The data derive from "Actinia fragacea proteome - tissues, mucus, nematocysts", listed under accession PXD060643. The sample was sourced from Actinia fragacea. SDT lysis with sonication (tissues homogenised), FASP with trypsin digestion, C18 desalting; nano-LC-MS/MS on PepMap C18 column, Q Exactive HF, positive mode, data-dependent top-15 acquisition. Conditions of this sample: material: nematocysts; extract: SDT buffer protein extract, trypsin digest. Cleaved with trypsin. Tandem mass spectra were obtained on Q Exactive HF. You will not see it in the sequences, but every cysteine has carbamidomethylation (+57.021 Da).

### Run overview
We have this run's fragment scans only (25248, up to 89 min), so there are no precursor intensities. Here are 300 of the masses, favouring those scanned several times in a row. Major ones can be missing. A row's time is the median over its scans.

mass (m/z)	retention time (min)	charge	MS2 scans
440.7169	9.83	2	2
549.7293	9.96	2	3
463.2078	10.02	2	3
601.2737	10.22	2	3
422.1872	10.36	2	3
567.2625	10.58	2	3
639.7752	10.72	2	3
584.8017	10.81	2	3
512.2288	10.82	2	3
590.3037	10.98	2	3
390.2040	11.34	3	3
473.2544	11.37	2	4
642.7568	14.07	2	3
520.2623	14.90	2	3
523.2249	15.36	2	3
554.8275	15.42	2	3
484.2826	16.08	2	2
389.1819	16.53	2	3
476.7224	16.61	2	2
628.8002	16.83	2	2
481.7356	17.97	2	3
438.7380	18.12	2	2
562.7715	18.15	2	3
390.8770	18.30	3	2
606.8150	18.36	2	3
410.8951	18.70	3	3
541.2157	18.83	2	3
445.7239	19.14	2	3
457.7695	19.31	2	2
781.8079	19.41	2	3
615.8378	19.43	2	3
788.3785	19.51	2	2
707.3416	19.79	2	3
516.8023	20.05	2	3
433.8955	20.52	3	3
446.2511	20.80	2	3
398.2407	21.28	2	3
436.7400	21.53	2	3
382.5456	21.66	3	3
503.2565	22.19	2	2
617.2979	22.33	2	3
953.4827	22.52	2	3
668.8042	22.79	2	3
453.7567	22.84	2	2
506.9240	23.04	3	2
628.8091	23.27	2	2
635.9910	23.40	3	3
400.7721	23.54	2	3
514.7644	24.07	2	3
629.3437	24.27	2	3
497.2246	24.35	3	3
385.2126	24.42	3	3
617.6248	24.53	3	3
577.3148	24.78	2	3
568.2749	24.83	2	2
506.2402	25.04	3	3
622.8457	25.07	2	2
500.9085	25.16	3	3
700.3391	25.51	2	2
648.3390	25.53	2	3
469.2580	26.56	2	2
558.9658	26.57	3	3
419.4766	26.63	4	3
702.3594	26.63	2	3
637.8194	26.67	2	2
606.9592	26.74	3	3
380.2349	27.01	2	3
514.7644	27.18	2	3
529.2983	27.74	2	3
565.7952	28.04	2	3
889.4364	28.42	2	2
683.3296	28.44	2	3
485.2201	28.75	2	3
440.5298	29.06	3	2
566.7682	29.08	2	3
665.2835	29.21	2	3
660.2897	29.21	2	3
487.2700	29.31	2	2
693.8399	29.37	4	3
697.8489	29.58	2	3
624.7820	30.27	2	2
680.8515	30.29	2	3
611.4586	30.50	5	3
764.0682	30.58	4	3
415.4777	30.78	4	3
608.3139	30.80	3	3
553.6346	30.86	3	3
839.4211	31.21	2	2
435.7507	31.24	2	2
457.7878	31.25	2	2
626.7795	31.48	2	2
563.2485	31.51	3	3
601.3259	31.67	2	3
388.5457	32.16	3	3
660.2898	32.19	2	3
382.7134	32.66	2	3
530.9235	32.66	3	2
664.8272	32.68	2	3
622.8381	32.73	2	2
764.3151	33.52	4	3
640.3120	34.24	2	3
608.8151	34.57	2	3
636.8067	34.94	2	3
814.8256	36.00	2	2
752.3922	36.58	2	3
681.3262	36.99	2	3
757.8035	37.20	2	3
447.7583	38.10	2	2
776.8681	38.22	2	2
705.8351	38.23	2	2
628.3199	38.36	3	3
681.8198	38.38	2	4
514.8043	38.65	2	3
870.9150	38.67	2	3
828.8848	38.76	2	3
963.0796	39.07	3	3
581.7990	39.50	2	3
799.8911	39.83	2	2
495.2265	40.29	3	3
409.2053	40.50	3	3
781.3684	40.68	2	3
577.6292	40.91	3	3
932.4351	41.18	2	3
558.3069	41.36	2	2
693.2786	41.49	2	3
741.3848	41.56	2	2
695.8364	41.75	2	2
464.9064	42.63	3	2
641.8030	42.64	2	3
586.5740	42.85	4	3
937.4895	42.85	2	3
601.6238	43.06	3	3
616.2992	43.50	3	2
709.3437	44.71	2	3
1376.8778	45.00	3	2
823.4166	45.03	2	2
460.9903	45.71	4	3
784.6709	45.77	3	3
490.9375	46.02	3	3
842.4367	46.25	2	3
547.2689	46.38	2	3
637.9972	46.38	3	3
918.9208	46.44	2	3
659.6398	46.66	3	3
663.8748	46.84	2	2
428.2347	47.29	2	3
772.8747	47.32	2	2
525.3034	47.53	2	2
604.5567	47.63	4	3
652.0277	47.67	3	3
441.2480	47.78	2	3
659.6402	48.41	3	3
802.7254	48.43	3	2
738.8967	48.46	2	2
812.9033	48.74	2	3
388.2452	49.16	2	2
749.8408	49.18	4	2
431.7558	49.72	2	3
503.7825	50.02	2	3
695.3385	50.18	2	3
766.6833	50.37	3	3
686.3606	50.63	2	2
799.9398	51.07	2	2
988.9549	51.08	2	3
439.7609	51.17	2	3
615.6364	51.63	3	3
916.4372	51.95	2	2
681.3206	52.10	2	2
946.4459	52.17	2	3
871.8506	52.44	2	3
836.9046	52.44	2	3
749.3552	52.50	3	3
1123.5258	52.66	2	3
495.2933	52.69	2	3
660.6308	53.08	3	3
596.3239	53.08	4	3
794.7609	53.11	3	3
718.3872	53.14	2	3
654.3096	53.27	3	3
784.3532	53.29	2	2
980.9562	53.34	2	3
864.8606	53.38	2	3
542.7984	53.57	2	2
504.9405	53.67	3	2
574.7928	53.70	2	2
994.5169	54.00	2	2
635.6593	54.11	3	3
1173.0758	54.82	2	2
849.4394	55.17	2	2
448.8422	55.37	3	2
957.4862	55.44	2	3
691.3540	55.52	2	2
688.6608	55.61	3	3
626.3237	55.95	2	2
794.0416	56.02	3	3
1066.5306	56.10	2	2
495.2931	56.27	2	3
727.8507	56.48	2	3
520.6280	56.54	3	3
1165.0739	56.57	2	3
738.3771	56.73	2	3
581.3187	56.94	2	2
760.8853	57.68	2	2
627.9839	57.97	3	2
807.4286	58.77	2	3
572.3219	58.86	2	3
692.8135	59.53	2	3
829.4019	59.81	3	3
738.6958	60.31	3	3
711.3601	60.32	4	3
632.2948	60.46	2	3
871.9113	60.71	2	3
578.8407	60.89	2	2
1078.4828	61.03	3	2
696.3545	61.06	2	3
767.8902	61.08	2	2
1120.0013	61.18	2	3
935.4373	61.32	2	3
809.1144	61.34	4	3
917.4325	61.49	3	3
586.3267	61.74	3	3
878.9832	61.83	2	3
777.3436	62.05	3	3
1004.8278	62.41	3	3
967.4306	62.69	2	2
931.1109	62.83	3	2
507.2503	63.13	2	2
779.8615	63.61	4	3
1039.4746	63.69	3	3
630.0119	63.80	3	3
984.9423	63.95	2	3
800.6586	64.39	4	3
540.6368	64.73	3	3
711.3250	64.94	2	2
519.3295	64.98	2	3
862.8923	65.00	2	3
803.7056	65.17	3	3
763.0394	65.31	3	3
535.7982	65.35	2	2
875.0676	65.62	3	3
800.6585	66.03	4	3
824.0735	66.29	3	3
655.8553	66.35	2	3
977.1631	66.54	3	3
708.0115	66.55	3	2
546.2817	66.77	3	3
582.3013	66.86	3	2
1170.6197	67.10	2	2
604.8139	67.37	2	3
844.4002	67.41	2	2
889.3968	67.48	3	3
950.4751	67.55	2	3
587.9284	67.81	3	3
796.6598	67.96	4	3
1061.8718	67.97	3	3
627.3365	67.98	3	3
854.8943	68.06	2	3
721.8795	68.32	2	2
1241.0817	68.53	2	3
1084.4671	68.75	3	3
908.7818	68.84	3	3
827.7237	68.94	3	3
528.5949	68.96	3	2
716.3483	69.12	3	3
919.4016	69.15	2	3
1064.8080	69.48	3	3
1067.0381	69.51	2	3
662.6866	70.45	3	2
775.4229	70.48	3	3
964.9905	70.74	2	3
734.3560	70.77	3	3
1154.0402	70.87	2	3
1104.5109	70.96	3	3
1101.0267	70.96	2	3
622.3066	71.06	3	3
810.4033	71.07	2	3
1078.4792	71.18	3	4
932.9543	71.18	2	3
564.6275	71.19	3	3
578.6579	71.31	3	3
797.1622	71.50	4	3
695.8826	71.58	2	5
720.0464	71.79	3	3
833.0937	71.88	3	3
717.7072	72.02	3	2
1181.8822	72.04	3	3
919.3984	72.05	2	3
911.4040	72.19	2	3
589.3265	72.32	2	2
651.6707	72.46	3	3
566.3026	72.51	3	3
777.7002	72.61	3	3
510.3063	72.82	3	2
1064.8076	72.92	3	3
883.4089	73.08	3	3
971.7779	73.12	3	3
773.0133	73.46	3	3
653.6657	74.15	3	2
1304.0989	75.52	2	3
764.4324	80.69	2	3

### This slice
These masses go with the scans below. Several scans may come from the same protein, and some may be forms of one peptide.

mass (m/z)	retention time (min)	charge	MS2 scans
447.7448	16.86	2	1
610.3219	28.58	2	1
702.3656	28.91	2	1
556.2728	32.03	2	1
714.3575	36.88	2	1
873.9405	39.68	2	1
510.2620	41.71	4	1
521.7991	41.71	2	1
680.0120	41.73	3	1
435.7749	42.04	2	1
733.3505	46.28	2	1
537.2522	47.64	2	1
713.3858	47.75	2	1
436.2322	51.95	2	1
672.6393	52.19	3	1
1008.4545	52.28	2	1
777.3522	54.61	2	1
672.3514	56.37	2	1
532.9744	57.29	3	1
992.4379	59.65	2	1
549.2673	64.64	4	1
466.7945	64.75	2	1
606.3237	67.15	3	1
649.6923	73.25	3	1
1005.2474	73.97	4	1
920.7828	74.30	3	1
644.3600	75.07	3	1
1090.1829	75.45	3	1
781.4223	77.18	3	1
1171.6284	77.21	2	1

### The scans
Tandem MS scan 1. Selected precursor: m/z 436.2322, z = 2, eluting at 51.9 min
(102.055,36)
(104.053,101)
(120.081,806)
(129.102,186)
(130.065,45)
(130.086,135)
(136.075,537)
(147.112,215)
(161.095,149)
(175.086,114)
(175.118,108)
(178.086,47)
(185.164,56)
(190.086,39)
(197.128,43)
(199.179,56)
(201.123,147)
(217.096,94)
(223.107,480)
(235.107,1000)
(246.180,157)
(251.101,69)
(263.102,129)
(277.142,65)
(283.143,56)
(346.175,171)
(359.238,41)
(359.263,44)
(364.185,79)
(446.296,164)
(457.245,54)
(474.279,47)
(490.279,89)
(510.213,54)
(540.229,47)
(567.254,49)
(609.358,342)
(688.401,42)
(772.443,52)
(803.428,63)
Matched peaks: imm(F) at 120.081, y(1)-H2O at 129.102, y(1)-NH3 at 130.086, imm(Y) at 136.075, y(1) at 147.112, internal SL at 201.123, internal YS-CO at 223.107, a(2) at 235.107, y(2) at 246.180, internal YS at 251.101, b(2) at 263.102, internal YSL-H2O at 346.175, y(3) at 359.263, internal YSL at 364.185, y(4) at 446.296, y(5) at 609.358
Interpretation: DFYSLVK
Match probability: 99%
Alternatives: n/a

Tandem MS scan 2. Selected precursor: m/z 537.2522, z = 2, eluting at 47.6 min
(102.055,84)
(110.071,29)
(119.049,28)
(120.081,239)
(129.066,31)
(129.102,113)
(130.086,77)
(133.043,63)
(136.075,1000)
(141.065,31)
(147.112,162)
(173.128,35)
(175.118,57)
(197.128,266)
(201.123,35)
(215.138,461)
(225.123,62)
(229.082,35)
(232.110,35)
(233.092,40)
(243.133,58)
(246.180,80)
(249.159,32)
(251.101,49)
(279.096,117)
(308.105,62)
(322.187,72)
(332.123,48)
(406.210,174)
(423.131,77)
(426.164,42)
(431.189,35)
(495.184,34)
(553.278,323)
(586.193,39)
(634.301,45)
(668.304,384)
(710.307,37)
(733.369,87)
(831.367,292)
Matched peaks: a(1) at 102.055, imm(F) at 120.081, y(1)-H2O at 129.102, y(1)-NH3 at 130.086, imm(C(cam)) at 133.043, imm(Y) at 136.075, y(1) at 147.112, a(2) at 215.138, b(2)-H2O at 225.123, b(2) at 243.133, y(2) at 246.180, internal YD-CO at 251.101, internal YD at 279.096, internal FC at 308.105, y(3) at 406.210, internal DFC at 423.131, internal YDF at 426.164, y(4) at 553.278, internal YDFC at 586.193, y(6) at 831.367
Interpretation: ELYDFCVK
Match probability: 99%
Alternatives: n/a

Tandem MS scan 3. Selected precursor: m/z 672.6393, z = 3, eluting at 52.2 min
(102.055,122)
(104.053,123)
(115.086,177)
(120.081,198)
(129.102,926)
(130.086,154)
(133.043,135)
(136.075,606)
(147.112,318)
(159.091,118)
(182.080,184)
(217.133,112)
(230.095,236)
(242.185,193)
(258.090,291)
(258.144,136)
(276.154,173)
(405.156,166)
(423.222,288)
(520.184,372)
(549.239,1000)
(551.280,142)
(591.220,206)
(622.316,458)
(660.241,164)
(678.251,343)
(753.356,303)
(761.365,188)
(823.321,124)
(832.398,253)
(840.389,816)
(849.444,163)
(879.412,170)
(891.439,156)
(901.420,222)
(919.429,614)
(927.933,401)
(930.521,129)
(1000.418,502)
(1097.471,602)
Matched peaks: imm(E) at 102.055, imm(M) at 104.053, imm(F) at 120.081, y(1)-H2O at 129.102, y(1)-NH3 at 130.086, imm(C(cam)) at 133.043, y(1) at 147.112, internal PC-CO at 230.095, b(2) at 242.185, internal PC at 258.090, y(2)-H2O at 258.144, y(2) at 276.154, internal PFC at 405.156, y(3) at 423.222, internal PFCD at 520.184, y(9)^2 at 549.239, y(4) at 551.280, internal PFCDA at 591.220, y(5) at 622.316, internal PFCDAS at 678.251, y(6) at 753.356, b(6) at 761.365, b(7) at 832.398, y(7) at 840.389, a(8) at 891.439, b(8)-H2O at 901.420, b(8) at 919.429, y(8) at 1000.418, y(9) at 1097.471
Interpretation: KLPFCDASPCSMAQFEK
Match probability: 99%
Alternatives: n/a

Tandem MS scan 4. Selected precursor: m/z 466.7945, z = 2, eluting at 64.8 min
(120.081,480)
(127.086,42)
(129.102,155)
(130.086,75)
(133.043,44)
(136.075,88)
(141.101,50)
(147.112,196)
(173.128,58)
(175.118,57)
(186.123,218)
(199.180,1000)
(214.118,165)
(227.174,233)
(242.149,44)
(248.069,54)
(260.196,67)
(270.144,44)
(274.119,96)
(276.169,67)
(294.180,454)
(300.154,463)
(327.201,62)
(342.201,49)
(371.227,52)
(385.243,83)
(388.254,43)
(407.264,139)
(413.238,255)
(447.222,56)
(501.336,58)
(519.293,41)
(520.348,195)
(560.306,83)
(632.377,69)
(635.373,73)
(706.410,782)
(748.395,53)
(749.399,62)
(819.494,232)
Matched peaks: imm(F) at 120.081, y(1)-H2O at 129.102, y(1)-NH3 at 130.086, y(1) at 147.112, a(2) at 199.180, b(2) at 227.174, y(2)-H2O at 276.169, y(2) at 294.180, internal IAD at 300.154, internal DLL at 342.201, a(4) at 385.243, y(3) at 407.264, b(4) at 413.238, y(4) at 520.348, y(5) at 635.373, y(6) at 706.410, y(7) at 819.494
Interpretation: IIADLLFK
Match probability: 99%
Alternatives: n/a

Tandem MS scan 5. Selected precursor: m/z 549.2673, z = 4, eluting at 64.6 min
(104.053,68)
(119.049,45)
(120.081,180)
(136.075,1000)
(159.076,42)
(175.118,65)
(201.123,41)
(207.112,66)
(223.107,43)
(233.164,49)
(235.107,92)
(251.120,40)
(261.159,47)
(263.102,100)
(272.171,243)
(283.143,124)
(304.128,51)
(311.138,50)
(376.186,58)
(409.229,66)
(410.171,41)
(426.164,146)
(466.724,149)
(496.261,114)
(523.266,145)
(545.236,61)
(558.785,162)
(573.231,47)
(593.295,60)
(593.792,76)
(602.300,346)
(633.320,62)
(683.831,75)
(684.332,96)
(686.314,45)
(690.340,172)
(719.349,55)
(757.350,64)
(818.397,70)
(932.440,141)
Matched peaks: imm(F) at 120.081, imm(Y) at 136.075, internal SA at 159.076, y(1) at 175.118, internal AY-CO at 207.112, internal FL-CO at 233.164, internal AY at 235.107, internal FL at 261.159, internal FD at 263.102, y(2) at 272.171, a(2) at 283.143, b(2) at 311.138, internal DFL at 376.186, y(3) at 409.229, internal FDF at 410.171, b(3) at 426.164, y(8)^2 at 466.724, y(4) at 496.261, y(9)^2 at 523.266, a(4) at 545.236, y(10)^2 at 558.785, b(4) at 573.231, y(11)-H2O^2 at 593.295, y(11)-NH3^2 at 593.792, y(11)^2 at 602.300, y(5) at 633.320, y(12)^2 at 683.831, y(12)^2 iso1 at 684.332, b(5) at 686.314, y(6) at 690.340, y(13)^2 at 719.349, b(6) at 757.350, y(7) at 818.397, y(8) at 932.440
Interpretation: YFDFLAAYSALNQGHSHPR
Match probability: 99%
Alternatives: n/a

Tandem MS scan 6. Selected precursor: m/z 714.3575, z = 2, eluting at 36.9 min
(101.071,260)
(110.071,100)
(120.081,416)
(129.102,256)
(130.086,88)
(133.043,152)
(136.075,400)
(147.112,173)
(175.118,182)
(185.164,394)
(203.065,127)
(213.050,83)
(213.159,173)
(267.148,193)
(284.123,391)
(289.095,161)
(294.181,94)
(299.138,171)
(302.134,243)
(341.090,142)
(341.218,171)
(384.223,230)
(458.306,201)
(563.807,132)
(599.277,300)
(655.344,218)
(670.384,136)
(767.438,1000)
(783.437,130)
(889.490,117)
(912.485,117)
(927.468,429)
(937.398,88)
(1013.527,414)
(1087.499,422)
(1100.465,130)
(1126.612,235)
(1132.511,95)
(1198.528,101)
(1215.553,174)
Matched peaks: imm(Q) at 101.071, imm(C(cam)) at 133.043, y(1) at 175.118, a(2) at 185.164, b(2) at 213.159, internal PDA at 284.123, internal QC at 289.095, b(3) at 341.218, y(7)^2 at 384.223, y(4) at 458.306, y(10)-H2O^2 at 599.277, y(6) at 670.384, y(7) at 767.438, y(8) at 927.468, y(9) at 1087.499, y(10)-NH3 at 1198.528, y(10) at 1215.553
Interpretation: LVQCCPPDAIVR
Match probability: 99%
Alternatives: n/a

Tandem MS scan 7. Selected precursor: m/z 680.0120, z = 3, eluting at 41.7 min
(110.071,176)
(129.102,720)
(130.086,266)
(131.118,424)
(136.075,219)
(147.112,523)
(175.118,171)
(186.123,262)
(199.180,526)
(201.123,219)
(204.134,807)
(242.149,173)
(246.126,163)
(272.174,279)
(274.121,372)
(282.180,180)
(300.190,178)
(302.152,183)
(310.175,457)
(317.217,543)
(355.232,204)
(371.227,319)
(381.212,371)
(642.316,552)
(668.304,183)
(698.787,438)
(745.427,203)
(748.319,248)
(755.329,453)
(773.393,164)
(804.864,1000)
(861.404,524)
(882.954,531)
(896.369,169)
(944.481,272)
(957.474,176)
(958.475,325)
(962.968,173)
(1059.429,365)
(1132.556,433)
Matched peaks: imm(H) at 110.071, y(1)-H2O at 129.102, y(1)-NH3 at 130.086, y(1) at 147.112, y(2)-H2O at 186.123, y(2) at 204.134, a(2) at 246.126, b(2) at 274.121, y(3)-NH3 at 300.190, y(3) at 317.217, y(16)^3 at 642.316, b(11)^2 at 698.787, y(13)^2 at 745.427, b(12)^2 at 755.329, b(13)^2 at 804.864, b(14)^2 at 861.404, y(15)^2 at 882.954, y(16)^2 at 962.968
Interpretation: LCCDHENVRPDIVILGK
Match probability: 99%
Alternatives: n/a

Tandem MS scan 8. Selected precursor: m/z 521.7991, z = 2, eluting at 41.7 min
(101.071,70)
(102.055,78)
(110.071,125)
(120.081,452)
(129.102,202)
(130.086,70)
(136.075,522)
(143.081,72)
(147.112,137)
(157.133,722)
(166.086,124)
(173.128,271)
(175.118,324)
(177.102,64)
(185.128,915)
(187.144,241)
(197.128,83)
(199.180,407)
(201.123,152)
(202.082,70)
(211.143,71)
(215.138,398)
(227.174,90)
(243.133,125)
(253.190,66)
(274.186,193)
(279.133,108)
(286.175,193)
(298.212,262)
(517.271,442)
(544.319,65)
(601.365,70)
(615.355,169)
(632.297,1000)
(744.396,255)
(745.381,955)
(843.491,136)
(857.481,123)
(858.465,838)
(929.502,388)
Matched peaks: imm(E) at 102.055, a(2) at 157.133, y(1) at 175.118, b(2) at 185.128, internal LI-CO at 199.180, internal LI at 227.174, y(2) at 274.186, b(3) at 298.212, y(4) at 517.271, y(5) at 632.297, y(6) at 745.381, y(7) at 858.465, y(8) at 929.502
Interpretation: LALIDNEVR
Match probability: 99%
Alternatives: n/a

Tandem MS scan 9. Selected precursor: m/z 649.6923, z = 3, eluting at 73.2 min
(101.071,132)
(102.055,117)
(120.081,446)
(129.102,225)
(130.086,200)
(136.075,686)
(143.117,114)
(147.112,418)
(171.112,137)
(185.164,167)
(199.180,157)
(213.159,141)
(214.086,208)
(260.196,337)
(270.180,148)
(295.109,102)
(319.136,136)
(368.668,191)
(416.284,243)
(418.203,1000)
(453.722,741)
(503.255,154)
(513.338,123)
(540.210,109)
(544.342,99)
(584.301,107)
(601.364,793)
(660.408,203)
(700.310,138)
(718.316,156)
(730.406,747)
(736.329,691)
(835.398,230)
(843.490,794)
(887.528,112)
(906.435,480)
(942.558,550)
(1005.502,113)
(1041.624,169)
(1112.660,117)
Matched peaks: imm(Q) at 101.071, imm(E) at 102.055, imm(F) at 120.081, y(1)-H2O at 129.102, y(1)-NH3 at 130.086, internal VA-CO at 143.117, y(1) at 147.112, internal VA at 171.112, internal VL-CO at 185.164, internal VL at 213.159, y(2) at 260.196, internal VVA at 270.180, b(2) at 295.109, y(4) at 416.284, b(5) at 540.210, y(5) at 544.342, y(6) at 601.364, b(7)-H2O at 718.316, y(7) at 730.406, b(7) at 736.329, b(8) at 835.398, y(8) at 843.490, b(9) at 906.435, y(9) at 942.558, b(10) at 1005.502, y(10) at 1041.624, y(11) at 1112.660
Interpretation: FM(+15.99)STGPVVAVVLEGQGVIK
Match probability: 99%
Alternatives: n/a

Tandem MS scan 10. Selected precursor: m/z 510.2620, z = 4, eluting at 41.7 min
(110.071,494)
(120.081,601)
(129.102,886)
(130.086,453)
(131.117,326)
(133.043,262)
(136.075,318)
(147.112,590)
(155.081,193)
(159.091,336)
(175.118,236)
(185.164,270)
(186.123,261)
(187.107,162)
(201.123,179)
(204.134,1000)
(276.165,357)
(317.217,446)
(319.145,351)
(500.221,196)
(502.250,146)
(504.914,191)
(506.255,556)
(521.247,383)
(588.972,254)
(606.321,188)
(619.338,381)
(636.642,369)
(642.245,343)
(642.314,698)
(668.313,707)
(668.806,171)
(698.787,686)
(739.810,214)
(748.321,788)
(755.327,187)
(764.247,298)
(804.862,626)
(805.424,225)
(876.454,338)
The same neutral mass as scan 7, in a different charge state and at about the same time. Recurring here: that scan's b(11)^2, b(12)^2, b(13)^2, y(1), y(2), y(3) and y(16)^3.
Matched peaks: imm(H) at 110.071, y(1)-H2O at 129.102, y(1)-NH3 at 130.086, imm(C(cam)) at 133.043, y(1) at 147.112, y(2)-H2O at 186.123, y(2)-NH3 at 187.107, y(2) at 204.134, y(3) at 317.217, y(15)^3 at 588.972, y(16)^3 at 642.314, b(11)^2 at 698.787, b(12)^2 at 755.327, b(13)^2 at 804.862
Interpretation: LCCDHENVRPDIVILGK
Match probability: 99%
Alternatives: n/a

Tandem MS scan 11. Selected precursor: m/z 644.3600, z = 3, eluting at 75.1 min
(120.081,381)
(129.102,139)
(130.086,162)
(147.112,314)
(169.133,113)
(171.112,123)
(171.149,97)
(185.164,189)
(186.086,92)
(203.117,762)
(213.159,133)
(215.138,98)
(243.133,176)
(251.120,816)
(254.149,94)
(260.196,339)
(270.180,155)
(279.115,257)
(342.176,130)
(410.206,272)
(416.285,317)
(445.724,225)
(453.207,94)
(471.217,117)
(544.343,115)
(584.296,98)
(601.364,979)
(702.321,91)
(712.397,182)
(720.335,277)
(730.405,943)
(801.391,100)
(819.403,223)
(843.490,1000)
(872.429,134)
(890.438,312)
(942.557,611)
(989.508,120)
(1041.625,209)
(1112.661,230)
Compared with scan 9, the neutral mass is about 16.00 Da lighter. Recurring here: that scan's y(4), y(5), y(6), y(7), y(8), y(9), y(10) and y(11). Moved by the same mass: that scan's b(2) to 279.115, b(7) to 720.335, b(8) to 819.403, b(9) to 890.438, b(10) to 989.508.
Matched peaks: imm(F) at 120.081, y(1)-H2O at 129.102, y(1)-NH3 at 130.086, y(1) at 147.112, internal VA at 171.112, internal VL-CO at 185.164, internal GQ at 186.086, internal VL at 213.159, internal LE-CO at 215.138, internal LE at 243.133, a(2) at 251.120, internal GPV at 254.149, y(2) at 260.196, internal VVA at 270.180, b(2) at 279.115, internal GQGV at 342.176, y(4) at 416.285, y(5) at 544.343, y(6) at 601.364, b(7)-H2O at 702.321, y(7)-H2O at 712.397, b(7) at 720.335, y(7) at 730.405, b(8)-H2O at 801.391, b(8) at 819.403, y(8) at 843.490, b(9)-H2O at 872.429, b(9) at 890.438, y(9) at 942.557, b(10) at 989.508, y(10) at 1041.625, y(11) at 1112.661
Interpretation: FMSTGPVVAVVLEGQGVIK
Match probability: 99%
Alternatives: n/a

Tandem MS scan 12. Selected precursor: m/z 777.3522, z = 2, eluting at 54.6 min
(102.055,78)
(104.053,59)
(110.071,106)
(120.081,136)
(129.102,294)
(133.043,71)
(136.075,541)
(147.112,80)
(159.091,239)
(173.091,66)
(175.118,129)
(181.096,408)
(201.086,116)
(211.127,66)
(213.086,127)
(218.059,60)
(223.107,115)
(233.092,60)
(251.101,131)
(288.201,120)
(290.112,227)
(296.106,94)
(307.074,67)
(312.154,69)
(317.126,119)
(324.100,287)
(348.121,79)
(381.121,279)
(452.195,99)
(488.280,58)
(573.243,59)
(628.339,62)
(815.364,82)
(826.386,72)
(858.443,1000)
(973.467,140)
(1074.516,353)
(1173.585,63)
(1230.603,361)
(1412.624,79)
Matched peaks: imm(E) at 102.055, imm(C(cam)) at 133.043, imm(Y) at 136.075, imm(W) at 159.091, internal AE-CO at 173.091, y(1) at 175.118, internal AE at 201.086, internal DP at 213.086, internal CG at 218.059, y(2) at 288.201, a(2) at 296.106, internal CGV at 317.126, b(2) at 324.100, b(3) at 381.121, y(4) at 488.280, y(7) at 858.443, y(8) at 973.467, y(9) at 1074.516, y(10) at 1173.585, y(11) at 1230.603
Interpretation: YCGVTDPSWAELR
Match probability: 90%
Alternatives: n/a

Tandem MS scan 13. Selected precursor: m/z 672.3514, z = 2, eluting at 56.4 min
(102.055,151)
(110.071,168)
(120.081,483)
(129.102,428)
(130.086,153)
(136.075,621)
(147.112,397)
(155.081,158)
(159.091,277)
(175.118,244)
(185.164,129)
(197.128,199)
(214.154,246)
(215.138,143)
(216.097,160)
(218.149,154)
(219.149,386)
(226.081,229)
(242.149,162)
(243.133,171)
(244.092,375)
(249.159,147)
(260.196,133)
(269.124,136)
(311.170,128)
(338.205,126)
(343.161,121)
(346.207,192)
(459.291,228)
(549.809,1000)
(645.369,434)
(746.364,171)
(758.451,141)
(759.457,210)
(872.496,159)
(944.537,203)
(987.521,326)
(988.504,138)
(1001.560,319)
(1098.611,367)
Matched peaks: a(1) at 102.055, y(1)-H2O at 129.102, y(1)-NH3 at 130.086, y(1) at 147.112, imm(W) at 159.091, a(2) at 216.097, y(2) at 218.149, b(2)-H2O at 226.081, b(2) at 244.092, internal NID at 343.161, y(3) at 346.207, y(4) at 459.291, y(5) at 645.369, y(6) at 758.451, y(7) at 872.496, y(8) at 987.521
Interpretation: ENIDNIWLQAK
Match probability: 99%
Alternatives: n/a

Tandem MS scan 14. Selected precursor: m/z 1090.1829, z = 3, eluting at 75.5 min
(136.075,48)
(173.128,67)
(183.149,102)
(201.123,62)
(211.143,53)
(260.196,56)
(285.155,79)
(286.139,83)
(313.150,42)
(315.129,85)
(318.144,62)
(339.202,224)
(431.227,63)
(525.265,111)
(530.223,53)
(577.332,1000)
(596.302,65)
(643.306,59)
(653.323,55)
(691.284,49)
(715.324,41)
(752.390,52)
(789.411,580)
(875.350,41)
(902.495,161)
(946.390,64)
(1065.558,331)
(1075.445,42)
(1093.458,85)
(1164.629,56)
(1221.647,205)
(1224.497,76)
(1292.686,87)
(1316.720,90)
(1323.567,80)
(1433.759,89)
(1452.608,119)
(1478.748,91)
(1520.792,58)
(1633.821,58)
Matched peaks: imm(Y) at 136.075, a(2) at 173.128, internal PI-CO at 183.149, b(2) at 201.123, internal PI at 211.143, y(2) at 260.196, internal PNT at 313.150, internal QGE at 315.129, internal PGY at 318.144, internal PIQ at 339.202, internal PGYL at 431.227, internal PIQGE at 525.265, internal PDPGY at 530.223, y(5) at 577.332, internal PIQGEA at 596.302, internal PDPGYL at 643.306, internal PNTCAF at 691.284, b(7) at 715.324, y(7) at 789.411, b(8) at 875.350, y(8) at 902.495, b(9) at 946.390, y(9) at 1065.558, b(10)-H2O at 1075.445, b(10) at 1093.458, y(10) at 1164.629, y(11) at 1221.647, b(11) at 1224.497, y(12) at 1292.686, b(12) at 1323.567, b(13) at 1452.608, y(14) at 1478.748
Interpretation: SISDPNTCAFMVEPIQGEAGVYIPDPGYLK
Match probability: 90%
Alternatives: n/a

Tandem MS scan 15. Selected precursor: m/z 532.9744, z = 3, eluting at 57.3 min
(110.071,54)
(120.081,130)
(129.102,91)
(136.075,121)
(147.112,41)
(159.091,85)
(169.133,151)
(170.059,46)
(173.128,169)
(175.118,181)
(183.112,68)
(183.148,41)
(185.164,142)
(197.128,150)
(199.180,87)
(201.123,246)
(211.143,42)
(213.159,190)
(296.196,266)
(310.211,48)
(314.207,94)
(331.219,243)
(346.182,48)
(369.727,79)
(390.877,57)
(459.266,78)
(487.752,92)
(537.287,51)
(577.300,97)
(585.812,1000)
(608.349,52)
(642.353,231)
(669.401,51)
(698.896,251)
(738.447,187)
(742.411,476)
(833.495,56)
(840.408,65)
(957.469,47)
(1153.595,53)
Matched peaks: internal PV-CO at 169.133, a(2) at 173.128, y(1) at 175.118, b(2)-H2O at 183.112, internal LP-CO at 183.148, internal VL-CO at 185.164, internal PV at 197.128, b(2) at 201.123, internal LP at 211.143, internal VL at 213.159, b(3)-H2O at 296.196, internal LPV at 310.211, b(3) at 314.207, y(2) at 331.219, y(8)^2 at 487.752, y(9)^2 at 537.287, y(10)-NH3^2 at 577.300, y(10)^2 at 585.812, y(11)^2 at 642.353, y(12)^2 at 698.896, y(13)^2 at 742.411, y(8)-NH3 at 957.469, y(10)-NH3 at 1153.595
Interpretation: ISLLPVLQAESDRR
Match probability: 99%
Alternatives: n/a

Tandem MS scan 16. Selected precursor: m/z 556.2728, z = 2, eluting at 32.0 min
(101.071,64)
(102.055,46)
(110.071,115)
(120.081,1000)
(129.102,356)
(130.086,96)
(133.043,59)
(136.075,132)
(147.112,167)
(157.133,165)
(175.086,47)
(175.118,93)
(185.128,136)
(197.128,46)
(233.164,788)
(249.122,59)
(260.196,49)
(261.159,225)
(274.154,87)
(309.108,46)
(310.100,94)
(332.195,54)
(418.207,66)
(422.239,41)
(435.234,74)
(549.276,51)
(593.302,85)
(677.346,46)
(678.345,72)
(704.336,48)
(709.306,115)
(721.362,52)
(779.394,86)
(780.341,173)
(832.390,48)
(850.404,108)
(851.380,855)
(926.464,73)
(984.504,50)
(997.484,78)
Matched peaks: imm(F) at 120.081, imm(C(cam)) at 133.043, imm(Y) at 136.075, internal IA-CO at 157.133, y(1) at 175.118, internal IA at 185.128, a(2) at 233.164, b(2) at 261.159, b(3) at 332.195, y(3)-NH3 at 418.207, y(3) at 435.234, y(4) at 549.276, y(5) at 709.306, y(6) at 780.341, y(7) at 851.380
Interpretation: FIAACNPYR
Match probability: 99%
Alternatives: n/a

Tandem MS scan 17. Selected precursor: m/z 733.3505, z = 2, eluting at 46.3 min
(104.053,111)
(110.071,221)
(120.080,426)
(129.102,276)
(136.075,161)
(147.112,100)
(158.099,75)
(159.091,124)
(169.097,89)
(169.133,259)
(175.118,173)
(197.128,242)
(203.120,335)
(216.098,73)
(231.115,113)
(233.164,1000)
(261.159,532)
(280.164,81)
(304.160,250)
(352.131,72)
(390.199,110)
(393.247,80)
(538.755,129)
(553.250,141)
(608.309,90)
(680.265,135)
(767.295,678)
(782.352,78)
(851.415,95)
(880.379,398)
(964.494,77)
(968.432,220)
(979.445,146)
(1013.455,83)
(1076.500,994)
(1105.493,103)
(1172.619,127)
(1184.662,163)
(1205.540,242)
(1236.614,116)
Matched peaks: imm(F) at 120.080, internal PV-CO at 169.133, y(1) at 175.118, internal PV at 197.128, a(2) at 233.164, b(2) at 261.159, y(2) at 304.160, b(3) at 390.199, y(9)^2 at 538.755, y(5) at 680.265, y(6) at 767.295, y(7) at 880.379, y(8) at 979.445, y(9) at 1076.500, y(10) at 1205.540
Interpretation: FIEPVISTCDER
Match probability: 99%
Alternatives: n/a

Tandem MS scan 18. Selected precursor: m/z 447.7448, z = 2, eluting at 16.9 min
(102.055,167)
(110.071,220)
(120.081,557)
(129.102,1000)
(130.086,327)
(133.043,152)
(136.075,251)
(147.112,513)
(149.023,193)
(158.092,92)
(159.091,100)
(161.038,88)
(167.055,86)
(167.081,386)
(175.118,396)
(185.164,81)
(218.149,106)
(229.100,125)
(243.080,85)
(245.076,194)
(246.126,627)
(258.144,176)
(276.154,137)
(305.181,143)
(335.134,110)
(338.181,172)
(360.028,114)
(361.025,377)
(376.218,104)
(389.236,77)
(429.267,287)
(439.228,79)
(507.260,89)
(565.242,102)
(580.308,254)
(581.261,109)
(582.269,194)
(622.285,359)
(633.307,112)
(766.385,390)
Matched peaks: y(1)-H2O at 129.102, y(1)-NH3 at 130.086, imm(Y) at 136.075, y(1) at 147.112, imm(W) at 159.091, internal GYN at 335.134, p-NH3^2 at 439.228, y(5) at 580.308, y(6) at 766.385
Interpretation: KWGYNVK
Match probability: 95%
Alternatives: n/a

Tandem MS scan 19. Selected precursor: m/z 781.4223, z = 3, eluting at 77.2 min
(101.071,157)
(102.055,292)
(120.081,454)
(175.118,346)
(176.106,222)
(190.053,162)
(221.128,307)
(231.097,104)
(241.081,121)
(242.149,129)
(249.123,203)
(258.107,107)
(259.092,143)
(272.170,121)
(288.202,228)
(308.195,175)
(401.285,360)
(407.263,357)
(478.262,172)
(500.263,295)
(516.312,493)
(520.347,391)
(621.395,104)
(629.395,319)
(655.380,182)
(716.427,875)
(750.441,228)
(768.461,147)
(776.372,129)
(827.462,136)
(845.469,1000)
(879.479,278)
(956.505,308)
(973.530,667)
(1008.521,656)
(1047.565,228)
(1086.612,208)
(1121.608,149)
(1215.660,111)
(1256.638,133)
Matched peaks: imm(Q) at 101.071, imm(E) at 102.055, imm(F) at 120.081, y(1) at 175.118, a(2) at 221.128, internal TE at 231.097, internal EE-H2O at 241.081, internal LQ at 242.149, b(2) at 249.123, internal QE at 258.107, internal EE at 259.092, y(2) at 288.202, internal PPL at 308.195, y(3) at 401.285, internal PPLV at 407.263, y(8)-H2O^2 at 478.262, y(4) at 516.312, internal PPLVI at 520.347, internal PPLVIT at 621.395, y(5) at 629.395, b(6) at 655.380, y(6) at 716.427, b(7) at 768.461, y(7)-H2O at 827.462, y(7) at 845.469, y(8)-NH3 at 956.505, y(8) at 973.530, y(18)^2 at 1047.565, y(9) at 1086.612, y(10) at 1215.660, b(11) at 1256.638
Interpretation: FTPPLVITEEELQESIDIIR
Match probability: 99%
Alternatives: n/a

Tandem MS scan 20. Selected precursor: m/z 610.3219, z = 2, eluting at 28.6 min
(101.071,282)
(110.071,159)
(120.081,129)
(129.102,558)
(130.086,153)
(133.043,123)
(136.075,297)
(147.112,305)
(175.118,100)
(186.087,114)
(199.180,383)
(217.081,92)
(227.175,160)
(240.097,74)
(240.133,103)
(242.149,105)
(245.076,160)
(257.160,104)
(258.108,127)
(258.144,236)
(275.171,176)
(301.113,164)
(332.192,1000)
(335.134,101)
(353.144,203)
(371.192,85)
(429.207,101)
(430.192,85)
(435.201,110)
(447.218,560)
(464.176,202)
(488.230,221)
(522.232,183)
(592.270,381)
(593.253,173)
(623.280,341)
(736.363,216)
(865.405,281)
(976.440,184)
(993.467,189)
Matched peaks: imm(Q) at 101.071, y(1)-H2O at 129.102, y(1)-NH3 at 130.086, imm(C(cam)) at 133.043, y(1) at 147.112, a(2) at 199.180, b(2) at 227.175, y(2)-H2O at 257.160, y(2)-NH3 at 258.144, y(2) at 275.171, internal LQE at 371.192, y(3) at 435.201, y(8)-H2O^2 at 488.230, y(4) at 522.232, y(5) at 623.280, y(6) at 736.363, y(7) at 865.405, y(8)-NH3 at 976.440, y(8) at 993.467
Interpretation: ILQEITSCQK
Match probability: 99%
Alternatives: n/a

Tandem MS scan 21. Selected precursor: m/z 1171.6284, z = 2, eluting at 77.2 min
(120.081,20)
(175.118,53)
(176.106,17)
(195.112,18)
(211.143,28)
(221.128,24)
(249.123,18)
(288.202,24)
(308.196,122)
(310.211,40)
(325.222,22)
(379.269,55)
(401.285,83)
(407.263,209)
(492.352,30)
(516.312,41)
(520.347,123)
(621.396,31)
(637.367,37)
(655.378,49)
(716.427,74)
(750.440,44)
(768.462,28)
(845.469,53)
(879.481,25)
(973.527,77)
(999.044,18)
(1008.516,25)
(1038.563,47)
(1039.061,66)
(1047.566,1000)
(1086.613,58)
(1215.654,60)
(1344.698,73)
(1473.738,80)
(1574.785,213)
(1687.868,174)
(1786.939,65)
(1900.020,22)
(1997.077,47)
The same neutral mass as scan 19, in a different charge state and at about the same time. The peaks in common include that scan's y(3), y(4), y(6), y(7), y(8), y(9), y(10) and y(18)^2.
Matched peaks: imm(F) at 120.081, y(1) at 175.118, internal PP at 195.112, internal PL at 211.143, a(2) at 221.128, b(2) at 249.123, y(2) at 288.202, internal PPL at 308.196, internal PLV at 310.211, y(3) at 401.285, internal PPLV at 407.263, y(4) at 516.312, internal PPLVI at 520.347, internal PPLVIT at 621.396, b(6)-H2O at 637.367, b(6) at 655.378, y(6) at 716.427, b(7) at 768.462, y(7) at 845.469, y(8) at 973.527, y(17)^2 at 999.044, y(18)-H2O^2 at 1038.563, y(18)-NH3^2 at 1039.061, y(18)^2 at 1047.566, y(9) at 1086.613, y(10) at 1215.654, y(11) at 1344.698, y(12) at 1473.738, y(13) at 1574.785, y(14) at 1687.868, y(15) at 1786.939, y(16) at 1900.020, y(17) at 1997.077
Interpretation: FTPPLVITEEELQESIDIIR
Match probability: 99%
Alternatives: n/a

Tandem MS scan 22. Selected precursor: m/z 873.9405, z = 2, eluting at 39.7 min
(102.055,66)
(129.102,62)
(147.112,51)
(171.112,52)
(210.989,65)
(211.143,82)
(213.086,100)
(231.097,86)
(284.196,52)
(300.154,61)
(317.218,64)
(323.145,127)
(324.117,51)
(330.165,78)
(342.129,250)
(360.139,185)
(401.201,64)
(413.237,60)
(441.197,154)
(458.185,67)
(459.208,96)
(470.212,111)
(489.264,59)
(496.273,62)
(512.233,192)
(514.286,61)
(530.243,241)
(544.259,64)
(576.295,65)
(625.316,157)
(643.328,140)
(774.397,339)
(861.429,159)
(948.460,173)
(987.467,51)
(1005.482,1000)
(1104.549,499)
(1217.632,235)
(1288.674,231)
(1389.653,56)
Matched peaks: a(1) at 102.055, y(1)-H2O at 129.102, y(1) at 147.112, internal VA at 171.112, b(2)-H2O at 213.086, b(2) at 231.097, internal VAL at 284.196, internal EVA at 300.154, y(3) at 317.218, internal TEV at 330.165, b(3)-H2O at 342.129, b(3) at 360.139, internal TEVA at 401.201, internal EVAL at 413.237, b(4)-H2O at 441.197, internal PTSGD at 458.185, b(4) at 459.208, y(5) at 489.264, b(5)-H2O at 512.233, b(5) at 530.243, y(12)-NH3^2 at 544.259, y(6) at 576.295, b(6)-H2O at 625.316, b(6) at 643.328, y(8) at 774.397, y(9) at 861.429, y(10) at 948.460, y(11)-H2O at 987.467, y(11) at 1005.482, y(12) at 1104.549, y(13) at 1217.632, y(14) at 1288.674
Interpretation: ETEVALVGSSPTSGDVAK
Match probability: 99%
Alternatives: n/a

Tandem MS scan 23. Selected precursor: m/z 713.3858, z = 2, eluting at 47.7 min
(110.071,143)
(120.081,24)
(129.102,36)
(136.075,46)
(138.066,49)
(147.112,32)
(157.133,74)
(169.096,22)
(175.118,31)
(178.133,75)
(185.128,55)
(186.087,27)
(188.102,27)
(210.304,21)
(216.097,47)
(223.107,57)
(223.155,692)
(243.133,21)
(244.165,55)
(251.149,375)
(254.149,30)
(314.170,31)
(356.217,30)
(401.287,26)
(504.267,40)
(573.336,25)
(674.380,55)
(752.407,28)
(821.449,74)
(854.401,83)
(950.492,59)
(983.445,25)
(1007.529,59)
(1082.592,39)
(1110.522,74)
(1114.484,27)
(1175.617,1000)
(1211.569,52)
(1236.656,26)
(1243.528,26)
Matched peaks: none
Interpretation: unassigned
Part of the spectrum fits: AIEMEPDNAFYK, charge 2, m/z 714.33; its peaks: y(1) at 147.112, b(2) at 185.128, b(3) at 314.170, y(7) at 854.401, y(8) at 983.445, y(9) at 1114.484, y(10) at 1243.528

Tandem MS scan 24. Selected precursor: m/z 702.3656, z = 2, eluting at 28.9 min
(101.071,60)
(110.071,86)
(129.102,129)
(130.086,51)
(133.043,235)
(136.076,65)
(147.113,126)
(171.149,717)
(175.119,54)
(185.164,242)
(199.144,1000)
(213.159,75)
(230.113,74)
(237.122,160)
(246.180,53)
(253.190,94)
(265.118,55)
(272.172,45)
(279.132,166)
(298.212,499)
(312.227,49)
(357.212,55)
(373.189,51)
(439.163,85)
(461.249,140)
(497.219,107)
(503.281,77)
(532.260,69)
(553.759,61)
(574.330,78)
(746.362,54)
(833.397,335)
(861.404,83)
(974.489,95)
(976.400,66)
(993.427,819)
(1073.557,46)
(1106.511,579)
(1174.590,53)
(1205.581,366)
Matched peaks: imm(Q) at 101.071, y(1)-H2O at 129.102, y(1)-NH3 at 130.086, imm(C(cam)) at 133.043, y(1) at 147.113, a(2) at 171.149, internal VI-CO at 185.164, b(2) at 199.144, internal VI at 213.159, y(2) at 246.180, b(3) at 298.212, internal VVI at 312.227, y(3)-H2O at 357.212, internal VIC at 373.189, y(8)^2 at 497.219, y(4) at 503.281, y(9)^2 at 553.759, y(6) at 746.362, y(7) at 833.397, y(8)-NH3 at 976.400, y(8) at 993.427, y(9) at 1106.511, y(10) at 1205.581
Interpretation: VVVICSNEQEVK
Match probability: 99%
Alternatives: n/a

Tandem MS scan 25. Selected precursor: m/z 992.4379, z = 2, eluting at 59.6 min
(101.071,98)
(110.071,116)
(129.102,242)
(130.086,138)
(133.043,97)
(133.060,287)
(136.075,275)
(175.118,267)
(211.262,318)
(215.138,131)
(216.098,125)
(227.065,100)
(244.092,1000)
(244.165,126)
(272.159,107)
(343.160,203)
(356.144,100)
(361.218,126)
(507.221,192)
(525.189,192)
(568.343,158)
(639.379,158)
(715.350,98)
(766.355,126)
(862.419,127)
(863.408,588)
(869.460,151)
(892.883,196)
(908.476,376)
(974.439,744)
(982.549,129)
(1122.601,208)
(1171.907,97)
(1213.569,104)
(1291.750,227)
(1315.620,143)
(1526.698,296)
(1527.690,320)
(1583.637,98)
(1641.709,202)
Matched peaks: imm(Q) at 101.071, y(1)-H2O at 129.102, y(1)-NH3 at 130.086, imm(Y) at 136.075, a(2) at 216.098, b(2)-NH3 at 227.065, b(2) at 244.092, b(3) at 343.160, y(4) at 507.221, y(10) at 1213.569, y(13) at 1526.698, y(13) iso1 at 1527.690, y(14) at 1641.709
Interpretation: DQVDPDTSYELTIDNMK
Match probability: 80%
Alternatives: anything else, 20%

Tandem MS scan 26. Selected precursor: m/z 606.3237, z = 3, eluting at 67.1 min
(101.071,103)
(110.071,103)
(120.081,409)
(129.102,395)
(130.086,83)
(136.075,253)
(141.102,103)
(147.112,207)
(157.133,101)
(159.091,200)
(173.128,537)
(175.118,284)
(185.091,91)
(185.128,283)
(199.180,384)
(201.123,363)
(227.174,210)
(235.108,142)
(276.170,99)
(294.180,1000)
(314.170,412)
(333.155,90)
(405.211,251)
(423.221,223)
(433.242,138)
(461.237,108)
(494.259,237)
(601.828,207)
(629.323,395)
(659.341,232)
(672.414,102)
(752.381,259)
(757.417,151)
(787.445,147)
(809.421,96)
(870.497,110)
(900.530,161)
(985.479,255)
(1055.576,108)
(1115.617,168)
Matched peaks: imm(Q) at 101.071, imm(F) at 120.081, imm(W) at 159.091, a(2) at 173.128, y(1) at 175.118, b(2) at 201.123, internal FGQ at 333.155, y(10)^2 at 601.828, y(5) at 629.323, y(11)^2 at 659.341, y(12)^2 at 752.381, y(6) at 757.417, y(7) at 870.497, y(9) at 1055.576
Interpretation: SLIWDFGQLKPEVER
Match probability: 99%
Alternatives: n/a

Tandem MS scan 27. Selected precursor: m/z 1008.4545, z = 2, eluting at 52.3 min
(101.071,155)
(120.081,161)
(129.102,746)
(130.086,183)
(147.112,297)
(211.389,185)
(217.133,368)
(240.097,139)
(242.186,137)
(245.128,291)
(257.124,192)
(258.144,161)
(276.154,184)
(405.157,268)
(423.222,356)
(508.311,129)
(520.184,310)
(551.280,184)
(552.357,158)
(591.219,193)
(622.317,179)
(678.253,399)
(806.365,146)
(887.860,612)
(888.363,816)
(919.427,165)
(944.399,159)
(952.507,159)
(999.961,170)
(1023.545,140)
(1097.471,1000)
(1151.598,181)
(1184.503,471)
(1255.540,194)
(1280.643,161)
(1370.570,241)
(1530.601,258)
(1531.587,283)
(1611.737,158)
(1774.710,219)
Same neutral mass as scan 3, in a different charge state and at about the same time. Shared peaks include scan 3's b(2), b(8), y(1), y(2), y(3), y(4), y(5) and y(9).
Matched peaks: imm(Q) at 101.071, imm(F) at 120.081, y(1)-H2O at 129.102, y(1)-NH3 at 130.086, y(1) at 147.112, internal PF-CO at 217.133, b(2) at 242.186, internal PF at 245.128, y(2)-H2O at 258.144, y(2) at 276.154, internal PFC at 405.157, y(3) at 423.222, internal PFCD at 520.184, y(4) at 551.280, internal PFCDA at 591.219, y(5) at 622.317, internal PFCDAS at 678.253, y(15)^2 at 887.860, y(15)^2 iso1 at 888.363, b(8) at 919.427, y(16)^2 at 944.399, y(9) at 1097.471, y(10) at 1184.503, y(11) at 1255.540, y(12) at 1370.570, y(13) at 1530.601, y(15) at 1774.710
Interpretation: KLPFCDASPCSMAQFEK
Match probability: 99%
Alternatives: n/a

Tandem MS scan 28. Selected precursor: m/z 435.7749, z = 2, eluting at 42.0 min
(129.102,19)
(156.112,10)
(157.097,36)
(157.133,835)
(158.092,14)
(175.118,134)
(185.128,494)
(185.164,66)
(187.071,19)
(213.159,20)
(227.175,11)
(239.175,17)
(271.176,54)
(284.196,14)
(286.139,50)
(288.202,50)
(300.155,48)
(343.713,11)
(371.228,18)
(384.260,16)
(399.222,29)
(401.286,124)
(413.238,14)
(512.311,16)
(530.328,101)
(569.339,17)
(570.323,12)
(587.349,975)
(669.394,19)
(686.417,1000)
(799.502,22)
Matched peaks: internal VG-CO at 129.102, internal VG at 157.097, a(2) at 157.133, y(1)-NH3 at 158.092, y(1) at 175.118, b(2) at 185.128, internal LV-CO at 185.164, internal GE at 187.071, internal LV at 213.159, internal II at 227.175, y(2)-NH3 at 271.176, b(3) at 284.196, internal VGE at 286.139, y(2) at 288.202, internal GEI at 300.155, y(6)^2 at 343.713, y(3)-NH3 at 384.260, internal LVGE at 399.222, y(3) at 401.286, internal GEII at 413.238, y(4) at 530.328, y(5)-H2O at 569.339, y(5)-NH3 at 570.323, y(5) at 587.349, y(6)-NH3 at 669.394, y(6) at 686.417, y(7) at 799.502
Interpretation: ALVGEIIR
Match probability: 99%
Alternatives: n/a

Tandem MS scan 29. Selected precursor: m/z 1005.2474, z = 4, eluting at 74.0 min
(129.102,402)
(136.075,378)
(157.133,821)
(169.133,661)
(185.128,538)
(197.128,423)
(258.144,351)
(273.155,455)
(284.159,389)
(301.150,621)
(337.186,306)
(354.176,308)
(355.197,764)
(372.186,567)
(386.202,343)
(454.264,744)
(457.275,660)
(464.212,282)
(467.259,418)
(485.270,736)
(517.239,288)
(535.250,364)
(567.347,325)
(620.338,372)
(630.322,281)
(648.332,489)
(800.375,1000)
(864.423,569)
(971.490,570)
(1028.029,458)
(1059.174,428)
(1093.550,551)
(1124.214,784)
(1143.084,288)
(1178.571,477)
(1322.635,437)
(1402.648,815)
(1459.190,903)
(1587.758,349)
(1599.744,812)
Matched peaks: imm(Y) at 136.075, a(2) at 157.133, internal PV-CO at 169.133, b(2) at 185.128, internal PV at 197.128, internal LSG at 258.144, internal PVS at 284.159, internal SGGV at 301.150, internal PVSA at 355.197, b(5) at 386.202, internal PVSAV at 454.264, a(6) at 457.275, b(6)-H2O at 467.259, b(6) at 485.270, internal PVSAVL at 567.347, a(7) at 620.338, b(7)-H2O at 630.322, b(7) at 648.332, y(16)^2 at 800.375, y(17)^2 at 864.423, y(19)^2 at 971.490, y(20)^2 at 1028.029, y(21)^2 at 1093.550, y(32)^3 at 1124.214, y(22)^2 at 1143.084, y(33)^3 at 1178.571, y(25)^2 at 1322.635, y(26)^2 at 1402.648, y(27)^2 at 1459.190, y(30)^2 at 1587.758, y(16) at 1599.744
Interpretation: ALSGGVYPVSAVLCDDEVMLTIKPGEHGSTYGGNPLGTR
Match probability: 90%
Alternatives: n/a

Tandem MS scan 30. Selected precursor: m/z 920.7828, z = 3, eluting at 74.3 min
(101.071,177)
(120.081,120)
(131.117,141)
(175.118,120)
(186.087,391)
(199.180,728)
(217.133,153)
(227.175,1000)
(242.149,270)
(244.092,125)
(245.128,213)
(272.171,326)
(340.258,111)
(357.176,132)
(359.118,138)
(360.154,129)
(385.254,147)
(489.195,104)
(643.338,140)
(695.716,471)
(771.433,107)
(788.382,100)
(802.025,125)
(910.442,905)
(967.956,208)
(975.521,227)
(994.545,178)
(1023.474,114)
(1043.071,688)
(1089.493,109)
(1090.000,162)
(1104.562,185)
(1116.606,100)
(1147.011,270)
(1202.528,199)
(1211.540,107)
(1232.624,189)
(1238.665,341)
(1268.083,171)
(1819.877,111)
Matched peaks: imm(Q) at 101.071, imm(F) at 120.081, y(1) at 175.118, a(2) at 199.180, internal PF-CO at 217.133, b(2) at 227.175, internal LQ at 242.149, internal QD at 244.092, internal PF at 245.128, y(2) at 272.171, b(3) at 340.258, internal LQD at 357.176, internal QDD at 359.118, internal DPF at 360.154, y(3) at 385.254, internal PFDE at 489.195, y(5) at 643.338, y(6) at 771.433, y(13)^2 at 788.382, y(15)^2 at 910.442, y(16)^2 at 967.956, y(8) at 975.521, y(17)-NH3^2 at 1023.474, y(18)^2 at 1089.493, y(18)^2 iso1 at 1090.000, y(9) at 1104.562, y(19)^2 at 1147.011, y(20)-NH3^2 at 1202.528, y(10) at 1232.624, y(15) at 1819.877
Interpretation: ILLQDDQDPFDEVQEGFKEEIPR
Match probability: 99%
Alternatives: n/a

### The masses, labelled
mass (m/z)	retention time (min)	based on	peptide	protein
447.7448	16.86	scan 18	KWGYNVK	Ornithine aminotransferase (A0A6P8IRH7)
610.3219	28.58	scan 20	ILQEITSCQK	E3 ubiquitin-protein ligase RNF213-like (A0A6P8I3M5)
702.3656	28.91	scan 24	VVVICSNEQEVK	E3 ubiquitin-protein ligase RNF213-like (A0A6P8I3M5)
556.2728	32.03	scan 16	FIAACNPYR	E3 ubiquitin-protein ligase RNF213-like (A0A6P8I3M5)
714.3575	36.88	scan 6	LVQCCPPDAIVR	E3 ubiquitin-protein ligase RNF213-like (A0A6P8I3M5)
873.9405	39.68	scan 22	ETEVALVGSSPTSGDVAK	Heat shock protein beta-6-like (A0A6P8IQR8)
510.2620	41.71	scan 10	LCCDHENVRPDIVILGK	Ornithine aminotransferase (A0A6P8IRH7)
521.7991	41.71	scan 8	LALIDNEVR	Uncharacterized protein LOC116291718 (A0A6P8HIT8)
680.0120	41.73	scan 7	LCCDHENVRPDIVILGK	Ornithine aminotransferase (A0A6P8IRH7)
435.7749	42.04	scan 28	ALVGEIIR	Nucleoside diphosphate kinase (A0A6P8I8H1)
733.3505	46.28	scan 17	FIEPVISTCDER	E3 ubiquitin-protein ligase RNF213-like (A0A6P8I3M5)
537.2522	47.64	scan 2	ELYDFCVK	Uncharacterized protein LOC116291718 (A0A6P8HIT8)
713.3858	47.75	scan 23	not assigned	-
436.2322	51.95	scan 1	DFYSLVK	a variant or close relative of E3 ubiquitin-protein ligase RNF213-like (A0A6P8I3M5)
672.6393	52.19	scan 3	KLPFCDASPCSMAQFEK	Counting factor 60-like (A0A6P8I8L1)
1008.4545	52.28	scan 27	KLPFCDASPCSMAQFEK	Counting factor 60-like (A0A6P8I8L1)
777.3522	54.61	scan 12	YCGVTDPSWAELR	E3 ubiquitin-protein ligase RNF213-like (A0A6P8I3M5)
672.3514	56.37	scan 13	ENIDNIWLQAK	E3 ubiquitin-protein ligase RNF213-like (A0A6P8I3M5)
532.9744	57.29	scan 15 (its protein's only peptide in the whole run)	ISLLPVLQAESDRR	NADH dehydrogenase [ubiquinone] 1 alpha subcomplex subunit 13 (A0A6P8IF53) (rests on one peptide)
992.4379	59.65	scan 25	DQVDPDTSYELTIDNMK (uncertain)	a variant or close relative of E3 ubiquitin-protein ligase RNF213-like (A0A6P8I3M5), if the peptide is right
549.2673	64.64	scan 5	YFDFLAAYSALNQGHSHPR	Ornithine aminotransferase (A0A6P8IRH7)
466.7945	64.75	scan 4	IIADLLFK	Uncharacterized protein LOC116291718 (A0A6P8HIT8)
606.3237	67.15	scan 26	SLIWDFGQLKPEVER	E3 ubiquitin-protein ligase RNF213-like (A0A6P8I3M5)
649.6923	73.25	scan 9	FM(+15.99)STGPVVAVVLEGQGVIK	Nucleoside diphosphate kinase (A0A6P8I8H1)
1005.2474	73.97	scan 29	ALSGGVYPVSAVLCDDEVMLTIKPGEHGSTYGGNPLGTR	Ornithine aminotransferase (A0A6P8IRH7)
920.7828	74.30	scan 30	ILLQDDQDPFDEVQEGFKEEIPR	E3 ubiquitin-protein ligase RNF213-like (A0A6P8I3M5)
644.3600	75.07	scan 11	FMSTGPVVAVVLEGQGVIK	Nucleoside diphosphate kinase (A0A6P8I8H1)
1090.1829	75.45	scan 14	SISDPNTCAFMVEPIQGEAGVYIPDPGYLK	Ornithine aminotransferase (A0A6P8IRH7)
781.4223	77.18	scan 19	FTPPLVITEEELQESIDIIR	Ornithine aminotransferase (A0A6P8IRH7)
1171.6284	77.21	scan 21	FTPPLVITEEELQESIDIIR	Ornithine aminotransferase (A0A6P8IRH7)

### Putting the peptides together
- Scans 1, 6, 12, 13, 16, 17, 20, 24, 26 and 30: 10 peptides of E3 ubiquitin-protein ligase RNF213-like (LOC116298210, A0A6P8I3M5, Actinia tenebrosa) or of its close relatives. Scan 25 may belong here too.
- Scans 2, 4 and 8: 3 peptides of Uncharacterized protein LOC116291718 (LOC116291718, A0A6P8HIT8, Actinia tenebrosa). These scans cover residues 30-46 and 162-169 of its 358 residues.
- Scans 5, 7, 10, 14, 18, 19, 21 and 29: 6 peptides of Ornithine aminotransferase (LOC116303457, A0A6P8IRH7, Actinia tenebrosa). These scans cover residues 71-89, 148-154, 211-240, 269-324 and 407-426 of its 433 residues.
- Scans 9, 11 and 28: 2 peptides of Nucleoside diphosphate kinase (LOC116296968, A0A6P8I8H1, Actinia tenebrosa). These scans cover residues 20-27 and 68-86 of its 151 residues.